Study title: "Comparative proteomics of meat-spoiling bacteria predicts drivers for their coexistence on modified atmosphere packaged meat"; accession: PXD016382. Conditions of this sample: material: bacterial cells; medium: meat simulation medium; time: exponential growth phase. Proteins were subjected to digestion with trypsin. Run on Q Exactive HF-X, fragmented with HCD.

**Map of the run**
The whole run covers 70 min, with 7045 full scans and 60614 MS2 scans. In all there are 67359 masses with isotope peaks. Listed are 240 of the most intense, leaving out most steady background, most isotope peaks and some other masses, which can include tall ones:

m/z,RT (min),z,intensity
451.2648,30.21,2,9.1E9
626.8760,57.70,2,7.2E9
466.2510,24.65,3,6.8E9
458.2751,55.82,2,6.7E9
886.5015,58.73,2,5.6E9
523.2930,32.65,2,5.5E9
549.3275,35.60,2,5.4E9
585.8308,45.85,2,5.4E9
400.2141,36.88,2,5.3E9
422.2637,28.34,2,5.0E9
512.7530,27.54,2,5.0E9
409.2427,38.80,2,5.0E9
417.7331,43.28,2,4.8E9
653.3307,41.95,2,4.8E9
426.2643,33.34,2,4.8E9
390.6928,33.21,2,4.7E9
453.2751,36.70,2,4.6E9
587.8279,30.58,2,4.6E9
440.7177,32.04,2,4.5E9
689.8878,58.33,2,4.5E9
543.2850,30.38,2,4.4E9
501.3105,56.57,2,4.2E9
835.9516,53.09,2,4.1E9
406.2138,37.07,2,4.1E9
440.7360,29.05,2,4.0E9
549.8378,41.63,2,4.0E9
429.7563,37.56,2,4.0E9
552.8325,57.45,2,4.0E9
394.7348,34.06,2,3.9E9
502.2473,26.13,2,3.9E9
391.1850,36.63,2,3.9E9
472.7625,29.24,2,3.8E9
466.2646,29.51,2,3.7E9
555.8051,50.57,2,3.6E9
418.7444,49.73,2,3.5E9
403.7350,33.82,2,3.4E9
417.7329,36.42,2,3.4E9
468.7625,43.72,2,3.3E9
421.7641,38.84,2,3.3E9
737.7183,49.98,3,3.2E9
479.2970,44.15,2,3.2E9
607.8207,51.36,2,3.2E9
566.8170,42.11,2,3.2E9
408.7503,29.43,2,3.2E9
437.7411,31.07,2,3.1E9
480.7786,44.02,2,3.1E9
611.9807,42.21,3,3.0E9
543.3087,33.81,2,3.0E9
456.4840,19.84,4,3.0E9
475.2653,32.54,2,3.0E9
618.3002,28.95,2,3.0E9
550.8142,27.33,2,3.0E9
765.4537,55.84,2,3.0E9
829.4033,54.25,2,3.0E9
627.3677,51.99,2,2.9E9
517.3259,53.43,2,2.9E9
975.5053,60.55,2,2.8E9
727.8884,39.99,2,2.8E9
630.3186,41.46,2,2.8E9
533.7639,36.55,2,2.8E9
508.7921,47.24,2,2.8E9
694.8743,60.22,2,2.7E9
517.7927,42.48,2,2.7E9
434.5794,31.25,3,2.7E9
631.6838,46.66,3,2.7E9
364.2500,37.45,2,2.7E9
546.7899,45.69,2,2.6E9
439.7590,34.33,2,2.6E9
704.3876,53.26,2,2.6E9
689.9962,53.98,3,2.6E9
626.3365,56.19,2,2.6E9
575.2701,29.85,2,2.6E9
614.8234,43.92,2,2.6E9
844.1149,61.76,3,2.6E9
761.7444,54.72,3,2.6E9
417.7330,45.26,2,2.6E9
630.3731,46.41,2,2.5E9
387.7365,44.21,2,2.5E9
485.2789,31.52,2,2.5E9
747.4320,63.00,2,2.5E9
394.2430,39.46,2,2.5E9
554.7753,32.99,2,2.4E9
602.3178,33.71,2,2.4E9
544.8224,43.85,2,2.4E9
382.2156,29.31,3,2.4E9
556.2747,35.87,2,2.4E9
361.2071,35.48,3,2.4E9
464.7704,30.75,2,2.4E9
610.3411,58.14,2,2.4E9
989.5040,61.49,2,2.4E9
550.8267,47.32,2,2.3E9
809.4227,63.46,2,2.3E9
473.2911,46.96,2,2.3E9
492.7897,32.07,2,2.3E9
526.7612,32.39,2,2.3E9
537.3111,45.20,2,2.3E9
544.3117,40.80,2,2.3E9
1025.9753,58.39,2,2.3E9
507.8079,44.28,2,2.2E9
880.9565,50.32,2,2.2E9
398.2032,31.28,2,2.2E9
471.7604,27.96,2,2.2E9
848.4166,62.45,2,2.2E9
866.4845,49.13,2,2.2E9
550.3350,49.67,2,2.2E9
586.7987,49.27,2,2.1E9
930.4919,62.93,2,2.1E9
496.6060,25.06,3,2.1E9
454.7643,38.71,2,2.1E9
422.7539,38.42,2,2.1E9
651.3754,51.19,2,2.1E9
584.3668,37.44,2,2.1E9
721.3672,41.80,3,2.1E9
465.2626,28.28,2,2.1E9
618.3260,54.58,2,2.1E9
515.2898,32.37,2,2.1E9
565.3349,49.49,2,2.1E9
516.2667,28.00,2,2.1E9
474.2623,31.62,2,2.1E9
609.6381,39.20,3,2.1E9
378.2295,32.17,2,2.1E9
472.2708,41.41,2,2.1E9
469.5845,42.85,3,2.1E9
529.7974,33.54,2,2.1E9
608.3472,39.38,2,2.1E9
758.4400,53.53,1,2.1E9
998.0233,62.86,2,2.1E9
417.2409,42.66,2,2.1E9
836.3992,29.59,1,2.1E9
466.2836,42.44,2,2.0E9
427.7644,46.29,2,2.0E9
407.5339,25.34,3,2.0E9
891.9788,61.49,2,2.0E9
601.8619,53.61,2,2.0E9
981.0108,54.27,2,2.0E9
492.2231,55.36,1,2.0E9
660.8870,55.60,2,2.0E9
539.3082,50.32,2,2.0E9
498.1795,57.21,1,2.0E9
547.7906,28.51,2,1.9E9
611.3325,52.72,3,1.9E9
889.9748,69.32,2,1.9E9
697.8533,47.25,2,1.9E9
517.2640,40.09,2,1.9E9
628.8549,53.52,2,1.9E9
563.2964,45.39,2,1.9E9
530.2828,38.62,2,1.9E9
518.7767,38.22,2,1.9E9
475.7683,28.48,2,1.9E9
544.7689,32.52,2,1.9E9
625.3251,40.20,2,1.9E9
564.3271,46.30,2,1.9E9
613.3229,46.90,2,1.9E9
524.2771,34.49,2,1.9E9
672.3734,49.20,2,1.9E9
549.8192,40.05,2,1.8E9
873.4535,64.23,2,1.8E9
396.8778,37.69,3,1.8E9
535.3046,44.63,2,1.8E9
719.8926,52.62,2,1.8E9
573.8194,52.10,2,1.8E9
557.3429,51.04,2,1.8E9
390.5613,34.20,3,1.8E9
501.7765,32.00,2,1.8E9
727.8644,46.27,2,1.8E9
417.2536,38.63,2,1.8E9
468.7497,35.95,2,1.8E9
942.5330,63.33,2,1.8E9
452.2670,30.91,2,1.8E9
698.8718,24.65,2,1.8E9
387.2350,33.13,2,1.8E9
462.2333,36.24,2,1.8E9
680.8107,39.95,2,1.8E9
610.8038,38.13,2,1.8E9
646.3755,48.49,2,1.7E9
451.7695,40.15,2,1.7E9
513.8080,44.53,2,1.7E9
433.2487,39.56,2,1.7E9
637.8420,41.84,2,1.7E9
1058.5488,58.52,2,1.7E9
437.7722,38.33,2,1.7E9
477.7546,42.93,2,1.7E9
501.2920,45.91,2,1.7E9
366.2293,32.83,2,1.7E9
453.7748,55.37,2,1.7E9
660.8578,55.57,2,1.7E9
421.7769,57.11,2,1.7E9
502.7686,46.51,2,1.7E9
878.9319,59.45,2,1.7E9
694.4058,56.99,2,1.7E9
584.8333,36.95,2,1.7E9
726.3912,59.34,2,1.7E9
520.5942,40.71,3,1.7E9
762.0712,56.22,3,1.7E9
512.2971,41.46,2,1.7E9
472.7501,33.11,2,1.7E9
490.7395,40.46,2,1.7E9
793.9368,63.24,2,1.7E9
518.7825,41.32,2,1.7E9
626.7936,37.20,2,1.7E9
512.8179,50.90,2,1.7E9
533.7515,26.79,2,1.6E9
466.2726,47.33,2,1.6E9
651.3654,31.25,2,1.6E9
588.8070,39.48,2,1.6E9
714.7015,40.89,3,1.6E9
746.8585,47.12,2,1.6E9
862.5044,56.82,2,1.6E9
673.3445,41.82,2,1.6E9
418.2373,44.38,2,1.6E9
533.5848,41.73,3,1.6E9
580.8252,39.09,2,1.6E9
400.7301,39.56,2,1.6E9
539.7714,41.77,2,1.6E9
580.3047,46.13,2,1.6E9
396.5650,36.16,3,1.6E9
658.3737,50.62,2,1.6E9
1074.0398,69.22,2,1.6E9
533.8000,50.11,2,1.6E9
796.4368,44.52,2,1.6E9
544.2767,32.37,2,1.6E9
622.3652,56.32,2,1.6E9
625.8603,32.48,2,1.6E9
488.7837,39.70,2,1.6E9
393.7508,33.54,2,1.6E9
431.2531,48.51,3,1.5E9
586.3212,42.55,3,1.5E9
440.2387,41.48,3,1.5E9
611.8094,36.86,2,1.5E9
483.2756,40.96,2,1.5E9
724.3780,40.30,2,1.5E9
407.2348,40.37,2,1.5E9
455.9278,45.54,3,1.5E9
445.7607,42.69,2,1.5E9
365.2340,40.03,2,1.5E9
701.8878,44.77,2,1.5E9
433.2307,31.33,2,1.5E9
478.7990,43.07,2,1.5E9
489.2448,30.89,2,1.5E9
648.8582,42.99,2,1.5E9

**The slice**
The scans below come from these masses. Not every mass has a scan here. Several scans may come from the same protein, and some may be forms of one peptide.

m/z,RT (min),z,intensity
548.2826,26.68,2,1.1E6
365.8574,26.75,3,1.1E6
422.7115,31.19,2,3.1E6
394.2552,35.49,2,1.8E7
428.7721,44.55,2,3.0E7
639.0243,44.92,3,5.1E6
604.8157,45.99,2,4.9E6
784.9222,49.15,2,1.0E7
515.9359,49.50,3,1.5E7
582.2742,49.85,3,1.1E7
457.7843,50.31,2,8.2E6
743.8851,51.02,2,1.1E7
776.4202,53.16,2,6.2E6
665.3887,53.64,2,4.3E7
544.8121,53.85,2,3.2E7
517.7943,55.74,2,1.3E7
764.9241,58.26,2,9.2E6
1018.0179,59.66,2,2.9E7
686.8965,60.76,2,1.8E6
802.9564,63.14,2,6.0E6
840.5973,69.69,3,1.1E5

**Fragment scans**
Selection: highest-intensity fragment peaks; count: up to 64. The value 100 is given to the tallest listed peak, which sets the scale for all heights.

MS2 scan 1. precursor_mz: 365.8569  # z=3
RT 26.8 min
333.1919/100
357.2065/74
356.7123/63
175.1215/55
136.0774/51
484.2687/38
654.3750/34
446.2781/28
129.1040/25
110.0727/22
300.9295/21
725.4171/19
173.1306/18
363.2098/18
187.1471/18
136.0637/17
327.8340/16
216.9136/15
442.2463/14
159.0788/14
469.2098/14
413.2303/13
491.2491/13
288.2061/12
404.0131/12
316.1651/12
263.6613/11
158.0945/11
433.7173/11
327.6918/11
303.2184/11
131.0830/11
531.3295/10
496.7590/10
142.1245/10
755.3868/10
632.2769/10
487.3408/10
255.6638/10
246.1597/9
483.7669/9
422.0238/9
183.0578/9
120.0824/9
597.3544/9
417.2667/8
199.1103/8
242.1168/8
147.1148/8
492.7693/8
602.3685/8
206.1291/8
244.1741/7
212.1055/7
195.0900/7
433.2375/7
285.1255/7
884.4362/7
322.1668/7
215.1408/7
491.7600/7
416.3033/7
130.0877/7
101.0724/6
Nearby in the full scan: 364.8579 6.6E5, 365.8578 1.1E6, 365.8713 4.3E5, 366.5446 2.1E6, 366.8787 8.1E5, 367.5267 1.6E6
Fragment ions: 175.1215 y1; 246.1597 y2; 333.1919 y3; 446.2781 y4; 158.0945 y1-NH3; 316.1651 y3-NH3; 469.2098 b4-H2O; 632.2769 b5-H2O; 136.0774 imm. Y
Best match: EKNDYISAR
Confidence: very likely, 90%
Protein: Nucleoside transport protein (C122C_1144, A0ABM9UZR9)

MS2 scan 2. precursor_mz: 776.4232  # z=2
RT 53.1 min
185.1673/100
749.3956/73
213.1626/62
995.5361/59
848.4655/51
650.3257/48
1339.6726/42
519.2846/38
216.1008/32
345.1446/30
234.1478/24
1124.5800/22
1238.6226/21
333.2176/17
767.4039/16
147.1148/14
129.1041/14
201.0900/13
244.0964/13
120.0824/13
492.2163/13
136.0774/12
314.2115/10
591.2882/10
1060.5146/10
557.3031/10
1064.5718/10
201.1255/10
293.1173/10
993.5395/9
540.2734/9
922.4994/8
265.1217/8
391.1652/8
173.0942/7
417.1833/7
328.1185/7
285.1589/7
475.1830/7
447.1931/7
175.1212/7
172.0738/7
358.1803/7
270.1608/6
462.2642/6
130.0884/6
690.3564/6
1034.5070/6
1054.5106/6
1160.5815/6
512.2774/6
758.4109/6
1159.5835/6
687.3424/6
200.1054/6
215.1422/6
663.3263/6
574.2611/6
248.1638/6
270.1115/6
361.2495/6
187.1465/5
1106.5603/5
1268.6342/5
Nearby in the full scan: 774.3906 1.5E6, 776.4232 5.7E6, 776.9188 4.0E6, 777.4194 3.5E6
Fragment ions: 147.1148 y1; 234.1478 y2; 333.2176 y3; 462.2642 y4; 519.2846 y5; 650.3257 y6; 749.3956 y7; 848.4655 y8; 995.5361 y9; 1124.5800 y10; 1238.6226 y11; 1339.6726 y12; 213.1626 b2; 314.2115 b3; 557.3031 b5; 129.1041 y1-H2O; 130.0884 y1-NH3; 1106.5603 y10-H2O; 540.2734 b5-NH3; 687.3424 b6-NH3; 185.1673 a2; 201.1255 int. VT; 216.1008 int. TN; 244.0964 int. NE; 345.1446 int. TNE; 391.1652 int. NEF; 417.1833 int. VMGE; 492.2163 int. TNEF; 120.0824 imm. F
Best match: LVTNEFVVMGEVSK
Confidence: very likely, 90%
Protein: Nucleoside transport protein (C122C_1144, A0ABM9UZR9)
Probable co-eluting peptide: AESAQAAFEDAVITK (2+, m/z 775.90): 201.0900 b2; 248.1638 y2; 361.2495 y3; 922.4994 y8; 993.5395 y9; 1064.5718 y10

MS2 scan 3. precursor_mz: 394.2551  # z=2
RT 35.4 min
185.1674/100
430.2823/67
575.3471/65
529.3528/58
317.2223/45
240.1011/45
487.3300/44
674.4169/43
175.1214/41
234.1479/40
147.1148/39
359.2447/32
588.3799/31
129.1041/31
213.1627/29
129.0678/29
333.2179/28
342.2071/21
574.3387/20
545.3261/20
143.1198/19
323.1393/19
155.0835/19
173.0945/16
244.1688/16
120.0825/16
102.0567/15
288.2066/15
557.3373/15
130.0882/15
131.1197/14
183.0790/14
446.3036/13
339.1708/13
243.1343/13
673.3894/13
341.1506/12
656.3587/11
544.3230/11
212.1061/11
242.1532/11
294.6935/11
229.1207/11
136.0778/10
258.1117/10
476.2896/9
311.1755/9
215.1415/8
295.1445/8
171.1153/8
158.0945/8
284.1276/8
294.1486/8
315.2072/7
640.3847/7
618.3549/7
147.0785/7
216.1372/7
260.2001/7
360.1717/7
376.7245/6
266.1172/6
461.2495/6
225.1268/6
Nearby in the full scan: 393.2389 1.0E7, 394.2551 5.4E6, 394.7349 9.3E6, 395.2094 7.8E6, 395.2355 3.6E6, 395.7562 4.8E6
Fragment ions: 147.1148 y1; 333.2179 y3; 446.3036 y4; 575.3471 y5; 674.4169 y6; 213.1627 b2; 342.2071 b3; 129.1041 y1-H2O; 130.0882 y1-NH3; 315.2072 y3-H2O; 215.1415 y4-NH3^2; 557.3373 y5-H2O; 185.1674 a2; 102.0567 imm. E
Best match: LVELSVK
Confidence: very likely, 90%
Protein: Large ribosomal subunit protein uL13 (rplM, A0A2R7ZU51, Carnobacterium divergens)

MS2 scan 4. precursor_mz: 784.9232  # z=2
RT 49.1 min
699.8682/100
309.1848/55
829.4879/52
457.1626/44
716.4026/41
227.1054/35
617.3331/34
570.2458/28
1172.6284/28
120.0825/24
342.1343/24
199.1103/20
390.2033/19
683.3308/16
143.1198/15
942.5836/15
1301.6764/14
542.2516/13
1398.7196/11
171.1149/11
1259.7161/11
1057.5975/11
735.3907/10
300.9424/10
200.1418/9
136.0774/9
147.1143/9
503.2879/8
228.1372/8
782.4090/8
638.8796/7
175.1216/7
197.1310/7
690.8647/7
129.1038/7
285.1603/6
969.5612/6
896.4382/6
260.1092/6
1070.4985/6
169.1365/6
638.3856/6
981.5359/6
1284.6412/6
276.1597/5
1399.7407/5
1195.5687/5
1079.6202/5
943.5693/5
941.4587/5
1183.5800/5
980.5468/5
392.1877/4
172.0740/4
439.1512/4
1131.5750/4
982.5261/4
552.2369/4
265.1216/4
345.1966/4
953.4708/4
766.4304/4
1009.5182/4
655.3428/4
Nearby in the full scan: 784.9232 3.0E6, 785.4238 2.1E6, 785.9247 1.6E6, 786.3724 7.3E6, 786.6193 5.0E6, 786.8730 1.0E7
Fragment ions: 147.1143 y1; 276.1597 y2; 390.2033 y3; 503.2879 y4; 617.3331 y5; 716.4026 y6; 829.4879 y7; 1057.5975 y9; 1172.6284 y10; 1301.6764 y11; 1398.7196 y12; 699.8682 y12^2; 735.3907 y13^2; 171.1149 b2; 129.1038 y1-H2O; 1284.6412 y11-NH3; 690.8647 y12-H2O^2; 143.1198 a2; 199.1103 int. PE-CO; 200.1418 int. NI-CO; 227.1054 int. PE; 228.1372 int. NI; 342.1343 int. PED; 457.1626 int. PEDD; 570.2458 int. PEDDI; 683.3308 int. PEDDII
Best match: VAPEDDIIVNINEK
Confidence: near certain, 99%
Protein: Nucleoside transport protein (C122C_1144, A0ABM9UZR9)

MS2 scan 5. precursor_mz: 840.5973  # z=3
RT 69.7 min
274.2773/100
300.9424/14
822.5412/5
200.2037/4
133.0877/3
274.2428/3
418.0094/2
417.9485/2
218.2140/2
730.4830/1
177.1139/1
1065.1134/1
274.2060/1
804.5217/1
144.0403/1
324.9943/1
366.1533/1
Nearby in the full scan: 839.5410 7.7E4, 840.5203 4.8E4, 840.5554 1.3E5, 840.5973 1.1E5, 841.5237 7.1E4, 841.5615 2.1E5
Fragment ions: no assignments
Best match: unidentified

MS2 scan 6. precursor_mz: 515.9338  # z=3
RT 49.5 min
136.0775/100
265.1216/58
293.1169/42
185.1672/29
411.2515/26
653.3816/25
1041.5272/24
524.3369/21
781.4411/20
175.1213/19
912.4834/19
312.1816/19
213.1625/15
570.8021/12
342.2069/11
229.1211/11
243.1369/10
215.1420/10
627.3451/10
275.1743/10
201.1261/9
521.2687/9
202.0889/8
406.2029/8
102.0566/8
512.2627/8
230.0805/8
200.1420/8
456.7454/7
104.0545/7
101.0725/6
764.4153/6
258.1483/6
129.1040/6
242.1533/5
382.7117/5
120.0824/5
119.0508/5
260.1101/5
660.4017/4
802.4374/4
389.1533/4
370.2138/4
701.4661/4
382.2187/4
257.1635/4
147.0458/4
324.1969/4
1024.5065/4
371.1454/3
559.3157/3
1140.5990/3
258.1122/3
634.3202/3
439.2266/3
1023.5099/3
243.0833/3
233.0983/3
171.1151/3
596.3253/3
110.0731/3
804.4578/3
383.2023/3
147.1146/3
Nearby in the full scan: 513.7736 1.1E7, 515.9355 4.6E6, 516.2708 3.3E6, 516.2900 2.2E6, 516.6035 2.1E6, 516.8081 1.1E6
Fragment ions: 175.1213 y1; 312.1816 y2; 411.2515 y3; 524.3369 y4; 653.3816 y5; 781.4411 y6; 912.4834 y7; 456.7454 y7^2; 1041.5272 y8; 521.2687 y8^2; 1140.5990 y9; 570.8021 y9^2; 627.3451 y10^2; 293.1169 b2; 406.2029 b3; 634.3202 b5; 764.4153 y6-NH3; 382.2187 y6-H2O^2; 382.7117 y6-NH3^2; 1023.5099 y8-H2O; 1024.5065 y8-NH3; 512.2627 y8-H2O^2; 265.1216 a2; 185.1672 int. LV-CO; 201.1261 int. VE-CO; 213.1625 int. LV; 215.1420 int. EL-CO; 229.1211 int. VE; 243.1369 int. EL; 258.1122 int. QE; 260.1101 int. MQ; 324.1969 int. ELV-H2O; 342.2069 int. ELV; 371.1454 int. EMQ-H2O; 389.1533 int. EMQ; 101.0725 imm. Q; 102.0566 imm. E; 104.0545 imm. M; 110.0731 imm. H; 136.0775 imm. Y
Best match: YELVEMQEIVHR
Confidence: near certain, 99%
Protein: Membrane protein (C122C_0337, A0ABP2B6T4)

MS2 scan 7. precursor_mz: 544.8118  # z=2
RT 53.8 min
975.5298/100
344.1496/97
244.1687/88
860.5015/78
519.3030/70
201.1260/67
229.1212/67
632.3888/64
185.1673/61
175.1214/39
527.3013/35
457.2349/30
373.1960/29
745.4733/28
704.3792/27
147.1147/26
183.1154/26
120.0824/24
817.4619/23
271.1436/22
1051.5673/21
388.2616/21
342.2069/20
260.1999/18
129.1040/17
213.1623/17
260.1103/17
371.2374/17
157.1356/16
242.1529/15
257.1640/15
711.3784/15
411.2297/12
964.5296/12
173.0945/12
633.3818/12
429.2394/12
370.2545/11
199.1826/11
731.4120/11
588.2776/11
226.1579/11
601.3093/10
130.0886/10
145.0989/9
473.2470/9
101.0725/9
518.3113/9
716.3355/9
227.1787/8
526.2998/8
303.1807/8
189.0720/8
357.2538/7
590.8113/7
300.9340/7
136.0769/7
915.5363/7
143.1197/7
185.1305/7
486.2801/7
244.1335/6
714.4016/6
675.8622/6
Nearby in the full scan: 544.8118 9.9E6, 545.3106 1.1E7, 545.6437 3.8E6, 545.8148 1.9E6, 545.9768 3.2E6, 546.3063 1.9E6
Fragment ions: 147.1147 y1; 260.1999 y2; 388.2616 y3; 519.3030 y4; 632.3888 y5; 745.4733 y6; 860.5015 y7; 975.5298 y8; 229.1212 b2; 344.1496 b3; 457.2349 b4; 129.1040 y1-H2O; 130.0886 y1-NH3; 371.2374 y3-NH3; 201.1260 a2; 429.2394 a4; 199.1826 int. LL-CO; 227.1787 int. LL; 242.1529 int. QI; 260.1103 int. MQ; 342.2069 int. DLL; 373.1960 int. LMQ; 473.2470 int. DLLM; 486.2801 int. LLMQ; 101.0725 imm. Q
Best match: IDDLLMQIK
Confidence: near certain, 99%
Protein: Histidinol-phosphatase (hisJ, A0A9Q3T0C0)

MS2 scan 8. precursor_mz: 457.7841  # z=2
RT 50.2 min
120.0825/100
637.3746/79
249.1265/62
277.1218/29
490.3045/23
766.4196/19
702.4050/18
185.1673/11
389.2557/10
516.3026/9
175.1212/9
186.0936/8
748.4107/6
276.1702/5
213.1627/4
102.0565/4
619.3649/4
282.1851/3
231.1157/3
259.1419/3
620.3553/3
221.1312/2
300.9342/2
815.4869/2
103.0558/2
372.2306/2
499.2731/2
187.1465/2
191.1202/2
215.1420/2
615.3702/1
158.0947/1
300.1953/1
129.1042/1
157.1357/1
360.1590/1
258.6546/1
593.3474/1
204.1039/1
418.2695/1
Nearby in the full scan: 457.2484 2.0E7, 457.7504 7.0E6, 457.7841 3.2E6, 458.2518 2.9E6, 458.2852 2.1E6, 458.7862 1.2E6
Fragment ions: 175.1212 y1; 516.3026 y4; 258.6546 y4^2; 615.3702 y5; 702.4050 y6; 815.4869 y7; 213.1627 b2; 300.1953 b3; 158.0947 y1-NH3; 499.2731 y4-NH3; 282.1851 b3-H2O; 185.1673 a2
Best match: VLSVPMIR
Confidence: very likely, 90%
Protein: Bifunctional ligase/repressor BirA (birA, A0AB35FZY5)
Probable co-eluting peptide: FEFTLTR (2+, m/z 457.25): 276.1702 y2; 277.1218 b2; 389.2557 y3; 490.3045 y4; 637.3746 y5; 766.4196 y6

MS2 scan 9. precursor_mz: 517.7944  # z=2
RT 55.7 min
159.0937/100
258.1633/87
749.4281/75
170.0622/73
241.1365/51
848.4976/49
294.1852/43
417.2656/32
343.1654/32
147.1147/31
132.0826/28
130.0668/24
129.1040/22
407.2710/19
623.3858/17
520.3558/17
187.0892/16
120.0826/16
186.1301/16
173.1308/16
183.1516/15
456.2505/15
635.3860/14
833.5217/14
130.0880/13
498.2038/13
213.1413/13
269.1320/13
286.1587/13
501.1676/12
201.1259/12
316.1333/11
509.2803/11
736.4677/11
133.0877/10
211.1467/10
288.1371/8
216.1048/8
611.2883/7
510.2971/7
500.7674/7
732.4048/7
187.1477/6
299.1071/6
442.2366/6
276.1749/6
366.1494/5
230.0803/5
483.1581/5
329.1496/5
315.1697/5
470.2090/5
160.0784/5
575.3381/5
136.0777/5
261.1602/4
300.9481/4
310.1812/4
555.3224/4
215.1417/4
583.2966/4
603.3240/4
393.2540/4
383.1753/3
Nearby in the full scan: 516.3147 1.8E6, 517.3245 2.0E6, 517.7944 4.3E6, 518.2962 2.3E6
Fragment ions: 147.1147 y1; 294.1852 y2; 407.2710 y3; 520.3558 y4; 635.3860 y5; 749.4281 y6; 848.4976 y7; 286.1587 b2; 129.1040 y1-H2O; 130.0880 y1-NH3; 276.1749 y2-H2O; 732.4048 y6-NH3; 383.1753 b3-NH3; 498.2038 b4-NH3; 611.2883 b5-NH3; 258.1633 a2; 509.2803 prec-NH3^2; 230.0803 int. ND; 329.1496 int. VND; 343.1654 int. NDL; 442.2366 int. VNDL; 456.2505 int. NDLL; 120.0826 imm. F; 159.0937 imm. W
Best match: WVNDLLFK
Confidence: near certain, 99%
Protein: Bifunctional ligase/repressor BirA (birA, A0AB35FZY5)
Probable co-eluting peptide: LSPLLSIYK (2+, m/z 517.33): 201.1259 b2; 310.1812 y2; 510.2971 y4; 623.3858 y5; 736.4677 y6; 833.5217 y7

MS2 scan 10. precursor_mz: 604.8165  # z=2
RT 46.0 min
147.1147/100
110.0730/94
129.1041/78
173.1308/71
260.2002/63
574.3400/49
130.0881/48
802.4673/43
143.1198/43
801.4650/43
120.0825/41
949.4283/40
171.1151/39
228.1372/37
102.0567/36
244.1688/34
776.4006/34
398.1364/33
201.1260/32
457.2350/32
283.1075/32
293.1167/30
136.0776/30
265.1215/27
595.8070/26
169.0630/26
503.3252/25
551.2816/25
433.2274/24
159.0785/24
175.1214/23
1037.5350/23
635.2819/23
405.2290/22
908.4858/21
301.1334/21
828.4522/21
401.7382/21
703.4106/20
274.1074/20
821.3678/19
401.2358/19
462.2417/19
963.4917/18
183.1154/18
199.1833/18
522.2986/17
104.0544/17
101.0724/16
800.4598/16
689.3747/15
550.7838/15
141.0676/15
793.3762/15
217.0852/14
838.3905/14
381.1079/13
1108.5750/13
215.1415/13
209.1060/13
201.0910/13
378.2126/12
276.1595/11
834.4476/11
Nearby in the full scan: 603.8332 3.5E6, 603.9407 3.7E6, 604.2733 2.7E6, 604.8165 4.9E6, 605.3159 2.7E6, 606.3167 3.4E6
Fragment ions: 147.1147 y1; 260.2002 y2; 574.3400 y4; 689.3747 y5; 776.4006 y6; 457.2350 y7^2; 433.2274 b4; 635.2819 b6; 821.3678 b7; 949.4283 b8; 129.1041 y1-H2O; 130.0881 y1-NH3; 405.2290 a4; 793.3762 a7; 595.8070 prec-H2O^2; 101.0724 imm. Q; 110.0730 imm. H
Best match: (pyro)-QLAHSDWQIK
Confidence: near certain, 99%
Protein: Bifunctional ligase/repressor BirA (birA, A0AB35FZY5)
Probable co-eluting peptide: EGNDMYHEMAESGVLK (3+, m/z 603.94): 503.3252 y5; 703.4106 y7; 834.4476 y8; 963.4917 y9

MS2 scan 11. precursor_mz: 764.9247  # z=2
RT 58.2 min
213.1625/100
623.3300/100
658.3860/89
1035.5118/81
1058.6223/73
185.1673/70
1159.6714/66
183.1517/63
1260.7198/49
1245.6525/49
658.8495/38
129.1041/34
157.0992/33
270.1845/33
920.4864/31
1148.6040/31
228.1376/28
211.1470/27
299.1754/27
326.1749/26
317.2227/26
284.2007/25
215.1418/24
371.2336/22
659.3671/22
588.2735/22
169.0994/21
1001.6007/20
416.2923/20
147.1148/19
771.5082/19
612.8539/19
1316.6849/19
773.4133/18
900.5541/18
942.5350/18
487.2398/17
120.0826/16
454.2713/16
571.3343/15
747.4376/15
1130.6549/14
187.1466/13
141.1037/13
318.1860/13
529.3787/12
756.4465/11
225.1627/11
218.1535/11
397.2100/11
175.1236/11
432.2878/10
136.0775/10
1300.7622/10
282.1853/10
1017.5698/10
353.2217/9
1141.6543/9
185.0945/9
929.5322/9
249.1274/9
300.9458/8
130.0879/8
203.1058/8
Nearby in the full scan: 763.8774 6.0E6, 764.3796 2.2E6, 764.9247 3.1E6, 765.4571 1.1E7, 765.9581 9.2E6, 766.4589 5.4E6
Fragment ions: 147.1148 y1; 218.1535 y2; 432.2878 y4; 658.3860 y6; 773.4133 y7; 920.4864 y8; 1035.5118 y9; 1148.6040 y10; 1245.6525 y11; 623.3300 y11^2; 1316.6849 y12; 658.8495 y12^2; 213.1625 b2; 284.2007 b3; 756.4465 b7; 129.1041 y1-H2O; 130.0879 y1-NH3; 185.1673 a2; 141.1037 int. AP-CO; 169.0994 int. AP; 183.1517 int. PI-CO; 187.1466 int. TL-CO; 211.1470 int. PI; 215.1418 int. TL; 282.1853 int. API; 326.1749 int. PID; 588.2735 int. PIDFD; 120.0826 imm. F
Best match: LVAPIDFDPETLAK
Confidence: near certain, 99%
Protein: Histidinol-phosphatase (hisJ, A0A9Q3T0C0)
Probable co-eluting peptide: GVLTTGTEIEIVGLK (2+, m/z 765.45): 157.0992 b2; 270.1845 b3; 317.2227 y3; 371.2336 b4; 416.2923 y4; 529.3787 y5; 771.5082 y7; 900.5541 y8; 1001.6007 y9; 1058.6223 y10; 1159.6714 y11; 1260.7198 y12

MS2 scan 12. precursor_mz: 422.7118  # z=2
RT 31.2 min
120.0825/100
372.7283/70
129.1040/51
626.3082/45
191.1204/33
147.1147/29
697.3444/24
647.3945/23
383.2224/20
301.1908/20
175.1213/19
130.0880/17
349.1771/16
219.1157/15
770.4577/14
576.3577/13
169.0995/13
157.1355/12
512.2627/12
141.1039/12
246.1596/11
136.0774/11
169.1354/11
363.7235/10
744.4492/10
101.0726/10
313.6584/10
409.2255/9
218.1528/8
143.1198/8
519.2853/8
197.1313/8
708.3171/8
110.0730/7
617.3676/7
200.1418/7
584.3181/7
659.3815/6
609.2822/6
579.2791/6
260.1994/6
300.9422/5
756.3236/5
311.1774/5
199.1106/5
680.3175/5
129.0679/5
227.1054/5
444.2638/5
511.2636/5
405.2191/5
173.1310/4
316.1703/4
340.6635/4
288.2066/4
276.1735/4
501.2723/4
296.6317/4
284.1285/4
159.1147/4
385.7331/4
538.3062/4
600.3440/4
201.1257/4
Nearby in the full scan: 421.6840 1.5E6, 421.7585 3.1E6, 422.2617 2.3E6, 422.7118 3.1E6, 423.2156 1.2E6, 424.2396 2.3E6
Fragment ions: 175.1213 y1; 246.1596 y2; 383.2224 y3; 512.2627 y4; 626.3082 y5; 313.6584 y5^2; 697.3444 y6; 349.1771 y6^2; 219.1157 b2; 609.2822 y5-NH3; 680.3175 y6-NH3; 340.6635 y6-NH3^2; 191.1204 a2; 110.0730 imm. H; 120.0825 imm. F
Best match: FANEHAR
Confidence: near certain, 99%
Protein: Nucleoside transport protein (C122C_1144, A0ABM9UZR9)

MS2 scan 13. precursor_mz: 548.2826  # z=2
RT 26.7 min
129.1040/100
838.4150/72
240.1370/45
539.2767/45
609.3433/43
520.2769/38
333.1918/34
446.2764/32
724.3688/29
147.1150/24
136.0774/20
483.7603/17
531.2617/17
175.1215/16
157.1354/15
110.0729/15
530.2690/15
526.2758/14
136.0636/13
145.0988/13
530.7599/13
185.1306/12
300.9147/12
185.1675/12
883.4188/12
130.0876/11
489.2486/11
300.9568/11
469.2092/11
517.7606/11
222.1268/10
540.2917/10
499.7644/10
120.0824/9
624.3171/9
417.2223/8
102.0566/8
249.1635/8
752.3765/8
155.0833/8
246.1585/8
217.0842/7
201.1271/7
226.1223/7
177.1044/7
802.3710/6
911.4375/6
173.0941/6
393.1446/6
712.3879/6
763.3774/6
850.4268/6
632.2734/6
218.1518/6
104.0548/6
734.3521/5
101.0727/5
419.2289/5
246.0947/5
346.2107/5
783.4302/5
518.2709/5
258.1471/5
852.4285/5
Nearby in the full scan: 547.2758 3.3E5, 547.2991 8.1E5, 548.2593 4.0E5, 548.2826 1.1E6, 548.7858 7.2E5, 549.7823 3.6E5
Same neutral mass as scan 1, at another charge and at about the same time. The peaks in common include scan 1's y1, y2, y3 and y4.
Fragment ions: 175.1215 y1; 246.1585 y2; 333.1918 y3; 446.2764 y4; 609.3433 y5; 724.3688 y6; 838.4150 y7; 483.7603 y8^2; 258.1471 b2; 763.3774 b6; 240.1370 b2-H2O; 469.2092 b4-H2O; 632.2734 b5-H2O; 102.0566 a1; 539.2767 prec-H2O^2; 201.1271 int. IS; 393.1446 int. NDY; 136.0774 imm. Y
Best match: EKNDYISAR
Confidence: near certain, 99%
Protein: Nucleoside transport protein (C122C_1144, A0ABM9UZR9)

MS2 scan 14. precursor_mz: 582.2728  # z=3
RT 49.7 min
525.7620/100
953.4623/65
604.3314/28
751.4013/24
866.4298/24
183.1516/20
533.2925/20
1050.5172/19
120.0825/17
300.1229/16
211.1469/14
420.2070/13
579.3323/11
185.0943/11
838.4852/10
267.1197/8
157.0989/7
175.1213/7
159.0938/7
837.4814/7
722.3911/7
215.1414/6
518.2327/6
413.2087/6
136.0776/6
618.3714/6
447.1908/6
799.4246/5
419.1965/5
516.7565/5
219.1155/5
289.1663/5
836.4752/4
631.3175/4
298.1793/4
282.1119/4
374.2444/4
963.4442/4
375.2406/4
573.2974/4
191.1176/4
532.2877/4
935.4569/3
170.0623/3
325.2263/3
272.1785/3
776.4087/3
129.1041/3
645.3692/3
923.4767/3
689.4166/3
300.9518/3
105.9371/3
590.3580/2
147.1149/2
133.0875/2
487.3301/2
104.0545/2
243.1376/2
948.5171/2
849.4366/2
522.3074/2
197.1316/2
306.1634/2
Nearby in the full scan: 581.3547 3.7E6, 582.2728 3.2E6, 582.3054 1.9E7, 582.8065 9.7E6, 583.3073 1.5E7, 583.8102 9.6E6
Fragment ions: no assignments
Best match: none found

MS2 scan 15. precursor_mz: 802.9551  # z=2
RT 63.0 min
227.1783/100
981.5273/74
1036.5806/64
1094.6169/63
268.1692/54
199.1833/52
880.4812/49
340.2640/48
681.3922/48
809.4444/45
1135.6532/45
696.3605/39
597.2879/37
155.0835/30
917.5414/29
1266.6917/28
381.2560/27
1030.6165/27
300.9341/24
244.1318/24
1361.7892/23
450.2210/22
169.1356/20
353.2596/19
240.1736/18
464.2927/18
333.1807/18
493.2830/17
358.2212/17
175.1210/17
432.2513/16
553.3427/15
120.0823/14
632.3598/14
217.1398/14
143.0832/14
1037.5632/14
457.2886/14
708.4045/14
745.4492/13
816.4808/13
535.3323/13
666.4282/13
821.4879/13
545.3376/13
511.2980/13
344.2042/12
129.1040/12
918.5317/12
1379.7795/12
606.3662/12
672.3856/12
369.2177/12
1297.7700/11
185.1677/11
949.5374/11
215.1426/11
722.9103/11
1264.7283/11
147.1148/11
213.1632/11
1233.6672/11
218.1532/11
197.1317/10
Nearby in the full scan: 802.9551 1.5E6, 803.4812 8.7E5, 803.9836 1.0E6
Fragment ions: 175.1210 y1; 450.2210 y4; 597.2879 y5; 696.3605 y6; 809.4444 y7; 880.4812 y8; 981.5273 y9; 1094.6169 y10; 1264.7283 y12; 1361.7892 y13; 681.3922 y13^2; 143.0832 b2; 244.1318 b3; 511.2980 b6; 632.3598 y6-CH4SO; 745.4492 y7-CH4SO; 816.4808 y8-CH4SO; 1030.6165 y10-CH4SO; 1297.7700 y13-CH4SO; 672.3856 y13-H2O^2; 722.9103 y14-H2O^2; 493.2830 b6-H2O; 606.3662 b7-H2O; 268.1692 int. PGI; 369.2177 int. TPGI; 381.2560 int. PGIL; 553.3427 int. PGILTA; 120.0823 imm. F
Best match: AATPGILTAIVFGM(ox)AR
Confidence: near certain, 99%
Protein: Phosphate transport system permease protein (pstC, A0A9Q3SZA9)
Probable co-eluting peptide: LLLMVSQLYIVDAK (2+, m/z 803.48): 147.1148 y1; 218.1532 y2; 227.1783 b2; 333.1807 y3; 340.2640 b3; 432.2513 y4; 545.3376 y5; 708.4045 y6; 821.4879 y7; 1036.5806 y9; 1135.6532 y10; 1266.6917 y11; 1379.7795 y12

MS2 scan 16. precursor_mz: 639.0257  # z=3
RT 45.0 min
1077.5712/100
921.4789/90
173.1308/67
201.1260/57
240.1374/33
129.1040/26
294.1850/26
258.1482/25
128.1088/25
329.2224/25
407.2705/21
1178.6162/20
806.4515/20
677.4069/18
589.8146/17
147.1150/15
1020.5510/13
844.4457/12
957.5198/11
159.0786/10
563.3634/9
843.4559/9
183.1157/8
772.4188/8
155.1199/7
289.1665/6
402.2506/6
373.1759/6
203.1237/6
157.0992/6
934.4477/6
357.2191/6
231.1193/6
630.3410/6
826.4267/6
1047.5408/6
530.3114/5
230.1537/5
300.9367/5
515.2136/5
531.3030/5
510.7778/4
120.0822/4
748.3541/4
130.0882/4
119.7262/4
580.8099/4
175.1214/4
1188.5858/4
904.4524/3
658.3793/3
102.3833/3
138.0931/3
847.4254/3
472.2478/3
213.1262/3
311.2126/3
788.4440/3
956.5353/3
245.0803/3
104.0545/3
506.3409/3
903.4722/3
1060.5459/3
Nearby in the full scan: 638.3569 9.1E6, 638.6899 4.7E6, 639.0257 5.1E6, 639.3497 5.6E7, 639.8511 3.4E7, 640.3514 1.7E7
Fragment ions: 175.1214 y1; 289.1665 y3; 402.2506 y4; 530.3114 y5; 658.3793 y6; 772.4188 y7; 843.4559 y8; 956.5353 y9; 258.1482 b5^2; 957.5198 b9; 826.4267 b8-H2O; 104.0545 imm. M
Best match: GDITKPTMIIANQQIGGR as its M+2 isotope
Confidence: very likely, 90%
Protein: Bifunctional ligase/repressor BirA (birA, A0AB35FZY5)

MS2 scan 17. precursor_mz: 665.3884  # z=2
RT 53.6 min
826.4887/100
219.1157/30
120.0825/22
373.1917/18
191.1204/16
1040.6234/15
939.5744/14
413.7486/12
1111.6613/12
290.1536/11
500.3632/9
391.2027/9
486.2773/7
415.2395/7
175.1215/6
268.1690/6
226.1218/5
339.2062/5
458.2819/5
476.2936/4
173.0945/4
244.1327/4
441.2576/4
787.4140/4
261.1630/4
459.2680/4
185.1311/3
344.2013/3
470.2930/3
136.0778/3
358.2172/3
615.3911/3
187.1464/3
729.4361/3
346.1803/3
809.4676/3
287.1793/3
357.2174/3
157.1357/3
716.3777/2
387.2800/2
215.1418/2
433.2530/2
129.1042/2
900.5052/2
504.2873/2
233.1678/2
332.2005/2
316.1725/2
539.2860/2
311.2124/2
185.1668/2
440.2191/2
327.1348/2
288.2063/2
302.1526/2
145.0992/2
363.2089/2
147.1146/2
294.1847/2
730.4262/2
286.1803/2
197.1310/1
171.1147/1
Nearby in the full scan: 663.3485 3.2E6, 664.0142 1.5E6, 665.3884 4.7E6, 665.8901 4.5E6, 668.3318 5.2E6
Fragment ions: 175.1215 y1; 288.2063 y2; 387.2800 y3; 500.3632 y4; 615.3911 y5; 729.4361 y6; 826.4887 y7; 413.7486 y7^2; 939.5744 y8; 470.2930 y8^2; 1040.6234 y9; 1111.6613 y10; 219.1157 b2; 290.1536 b3; 391.2027 b4; 504.2873 b5; 809.4676 y7-NH3; 373.1917 b4-H2O; 486.2773 b5-H2O; 191.1204 a2; 363.2089 a4; 476.2936 a5; 145.0992 int. AT-CO; 173.0945 int. AT; 187.1464 int. TL-CO; 197.1310 int. TL-H2O; 215.1418 int. TL; 226.1218 int. AAT-H2O; 244.1327 int. AAT; 268.1690 int. ATL-H2O; 286.1803 int. ATL; 327.1348 int. PND; 357.2174 int. AATL; 440.2191 int. LPND; 539.2860 int. PNDIV; 120.0825 imm. F
Best match: FAATLPNDIVIR
Confidence: near certain, 99%
Protein: Histidinol-phosphatase (hisJ, A0A9Q3T0C0)

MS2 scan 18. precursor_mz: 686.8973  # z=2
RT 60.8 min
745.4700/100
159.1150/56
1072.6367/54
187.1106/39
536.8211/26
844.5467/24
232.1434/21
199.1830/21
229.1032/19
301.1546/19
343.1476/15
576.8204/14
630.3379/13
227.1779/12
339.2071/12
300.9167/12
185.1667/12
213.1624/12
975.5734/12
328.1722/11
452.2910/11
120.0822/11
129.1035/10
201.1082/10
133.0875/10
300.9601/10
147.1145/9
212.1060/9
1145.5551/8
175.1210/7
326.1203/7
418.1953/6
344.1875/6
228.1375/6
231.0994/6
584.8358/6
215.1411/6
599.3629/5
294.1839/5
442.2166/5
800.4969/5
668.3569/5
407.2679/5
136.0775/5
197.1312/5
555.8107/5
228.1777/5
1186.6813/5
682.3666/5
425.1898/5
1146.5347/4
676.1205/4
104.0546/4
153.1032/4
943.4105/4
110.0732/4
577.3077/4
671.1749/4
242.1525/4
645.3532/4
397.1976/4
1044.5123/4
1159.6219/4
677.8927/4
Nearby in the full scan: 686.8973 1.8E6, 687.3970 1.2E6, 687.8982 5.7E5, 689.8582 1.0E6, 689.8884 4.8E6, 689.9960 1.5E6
Fragment ions: 147.1145 y1; 294.1839 y2; 407.2679 y3; 745.4700 y6; 844.5467 y7; 975.5734 y8; 1072.6367 y9; 536.8211 y9^2; 1186.6813 y10; 187.1106 b2; 301.1546 b3; 129.1035 y1-H2O; 159.1150 a2; 677.8927 prec-H2O^2; 197.1312 int. VP; 201.1082 int. PM-CO; 212.1060 int. NP; 229.1032 int. PM; 242.1525 int. LQ; 328.1722 int. PMV; 339.2071 int. PLQ; 343.1476 int. NPM; 442.2166 int. VNPM; 452.2910 int. PLQL; 599.3629 int. PLQLF; 104.0546 imm. M; 120.0822 imm. F
Best match: SVNPMVPLQLFK
Confidence: near certain, 99%
Protein: DHA2 family efflux MFS transporter permease subunit (KIJ12_04590, A0A9Q3SYJ5)

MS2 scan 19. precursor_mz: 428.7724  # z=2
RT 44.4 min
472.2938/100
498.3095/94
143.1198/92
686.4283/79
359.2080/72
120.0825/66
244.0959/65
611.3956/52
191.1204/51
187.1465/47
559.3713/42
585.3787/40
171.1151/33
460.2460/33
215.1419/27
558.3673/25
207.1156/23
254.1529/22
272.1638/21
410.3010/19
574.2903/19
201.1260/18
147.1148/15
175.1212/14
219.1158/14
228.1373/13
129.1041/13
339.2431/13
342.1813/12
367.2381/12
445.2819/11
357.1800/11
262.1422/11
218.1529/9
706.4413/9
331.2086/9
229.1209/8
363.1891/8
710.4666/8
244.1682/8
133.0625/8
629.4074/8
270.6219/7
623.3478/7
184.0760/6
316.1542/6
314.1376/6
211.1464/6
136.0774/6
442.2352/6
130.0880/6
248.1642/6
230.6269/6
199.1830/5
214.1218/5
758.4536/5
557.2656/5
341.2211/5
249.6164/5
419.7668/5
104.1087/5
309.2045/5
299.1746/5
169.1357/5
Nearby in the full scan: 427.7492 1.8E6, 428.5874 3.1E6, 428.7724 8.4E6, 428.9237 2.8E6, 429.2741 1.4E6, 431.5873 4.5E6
Fragment ions: 175.1212 y1; 359.2080 y3; 472.2938 y4; 585.3787 y5; 686.4283 y6; 171.1151 b2; 272.1638 b3; 342.1813 y3-NH3; 228.1373 y4-NH3^2; 254.1529 b3-H2O; 367.2381 b4-H2O; 143.1198 a2; 244.1682 a3; 419.7668 prec-H2O^2
Best match: GITILPSR
Confidence: very likely, 85%
Other contenders: something else [long shot, 15%]
Protein: Membrane protein (C122C_0337, A0ABP2B6T4)
Probable co-eluting peptide: RLIDIVNPTDK (3+, m/z 428.59): 147.1148 y1; 262.1422 y2; 363.1891 y3; 460.2460 y4; 498.3095 b4; 574.2903 y5; 611.3956 b5; 710.4666 b6

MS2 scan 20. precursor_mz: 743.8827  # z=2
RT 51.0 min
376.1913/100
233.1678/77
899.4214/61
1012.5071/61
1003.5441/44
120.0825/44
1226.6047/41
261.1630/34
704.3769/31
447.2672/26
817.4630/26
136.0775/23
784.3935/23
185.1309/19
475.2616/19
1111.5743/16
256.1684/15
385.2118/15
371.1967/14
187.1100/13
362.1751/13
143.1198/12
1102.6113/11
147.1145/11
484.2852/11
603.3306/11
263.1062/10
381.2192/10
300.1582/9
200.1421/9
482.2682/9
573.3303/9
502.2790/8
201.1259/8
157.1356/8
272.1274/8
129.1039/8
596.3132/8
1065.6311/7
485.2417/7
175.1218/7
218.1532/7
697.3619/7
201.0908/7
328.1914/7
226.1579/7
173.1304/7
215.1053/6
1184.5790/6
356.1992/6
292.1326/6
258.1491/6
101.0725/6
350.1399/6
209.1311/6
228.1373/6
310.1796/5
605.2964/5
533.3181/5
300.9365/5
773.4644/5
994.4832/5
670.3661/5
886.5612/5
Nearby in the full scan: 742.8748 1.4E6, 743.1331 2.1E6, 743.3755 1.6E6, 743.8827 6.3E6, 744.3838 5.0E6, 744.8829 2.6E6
Fragment ions: 147.1145 y1; 218.1532 y2; 381.2192 y3; 482.2682 y4; 596.3132 y5; 697.3619 y6; 784.3935 y7; 899.4214 y8; 1012.5071 y9; 1111.5743 y10; 1226.6047 y11; 261.1630 b2; 376.1913 b3; 475.2616 b4; 129.1039 y1-H2O; 200.1421 y2-H2O; 201.1259 y2-NH3; 605.2964 y11-NH3^2; 233.1678 a2; 447.2672 a4; 187.1100 int. DV-CO; 215.1053 int. DV; 263.1062 int. FD; 328.1914 int. DVI; 362.1751 int. FDV; 120.0825 imm. F; 136.0775 imm. Y
Best match: LFDVIDSTNTYAK
Confidence: near certain, 99%
Protein: Bifunctional ligase/repressor BirA (birA, A0AB35FZY5)
Probable co-eluting peptide: IAAEVWLTTGAQAR (2+, m/z 743.91): 175.1218 y1; 185.1309 b2; 256.1684 b3; 385.2118 b4; 484.2852 b5; 502.2790 y5; 603.3306 y6; 670.3661 b6; 704.3769 y7; 817.4630 y8; 1003.5441 y9; 1102.6113 y10

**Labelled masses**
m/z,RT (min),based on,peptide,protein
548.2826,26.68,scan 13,EKNDYISAR,Nucleoside transport protein (A0ABM9UZR9)
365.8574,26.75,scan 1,EKNDYISAR,Nucleoside transport protein (A0ABM9UZR9)
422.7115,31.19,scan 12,FANEHAR,Nucleoside transport protein (A0ABM9UZR9)
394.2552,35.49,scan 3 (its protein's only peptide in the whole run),LVELSVK,rplM (rests on one peptide)
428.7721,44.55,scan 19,GITILPSR,Membrane protein (A0ABP2B6T4)
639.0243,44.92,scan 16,GDITKPTMIIANQQIGGR as its M+2 isotope,birA
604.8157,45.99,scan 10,(pyro)-QLAHSDWQIK,birA
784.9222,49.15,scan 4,VAPEDDIIVNINEK,Nucleoside transport protein (A0ABM9UZR9)
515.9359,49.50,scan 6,YELVEMQEIVHR,Membrane protein (A0ABP2B6T4)
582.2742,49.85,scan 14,unknown,-
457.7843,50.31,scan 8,VLSVPMIR,birA
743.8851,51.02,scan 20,LFDVIDSTNTYAK,birA
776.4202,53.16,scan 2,LVTNEFVVMGEVSK,Nucleoside transport protein (A0ABM9UZR9)
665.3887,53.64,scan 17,FAATLPNDIVIR,hisJ
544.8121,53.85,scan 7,IDDLLMQIK,hisJ
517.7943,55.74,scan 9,WVNDLLFK,birA
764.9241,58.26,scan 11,LVAPIDFDPETLAK,hisJ
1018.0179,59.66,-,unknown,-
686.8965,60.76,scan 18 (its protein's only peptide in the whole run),SVNPMVPLQLFK,DHA2 family efflux MFS transporter permease subunit (A0A9Q3SYJ5) (rests on one peptide)
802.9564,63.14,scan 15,AATPGILTAIVFGM(ox)AR,pstC
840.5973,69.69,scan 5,unknown,-

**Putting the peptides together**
- Scans 1, 2, 4, 12 and 13: 4 peptides of Nucleoside transport protein (C122C_1144, A0ABM9UZR9). These scans cover residues 218-231, 317-330, 339-345 and 375-383 of its 407 residues.
- Scans 6 and 19: 2 peptides of Membrane protein (C122C_0337, A0ABP2B6T4). These scans cover residues 228-235 and 253-264 of its 327 residues.
- Scans 7, 11 and 17: 3 peptides of Histidinol-phosphatase (hisJ, A0A9Q3T0C0). These scans cover residues 132-145, 171-182 and 209-217 of its 283 residues.
- Scans 8, 9, 10, 16 and 20: 5 peptides of Bifunctional ligase/repressor BirA (birA, A0AB35FZY5). These scans cover residues 64-94, 100-117 and 175-182 of its 326 residues.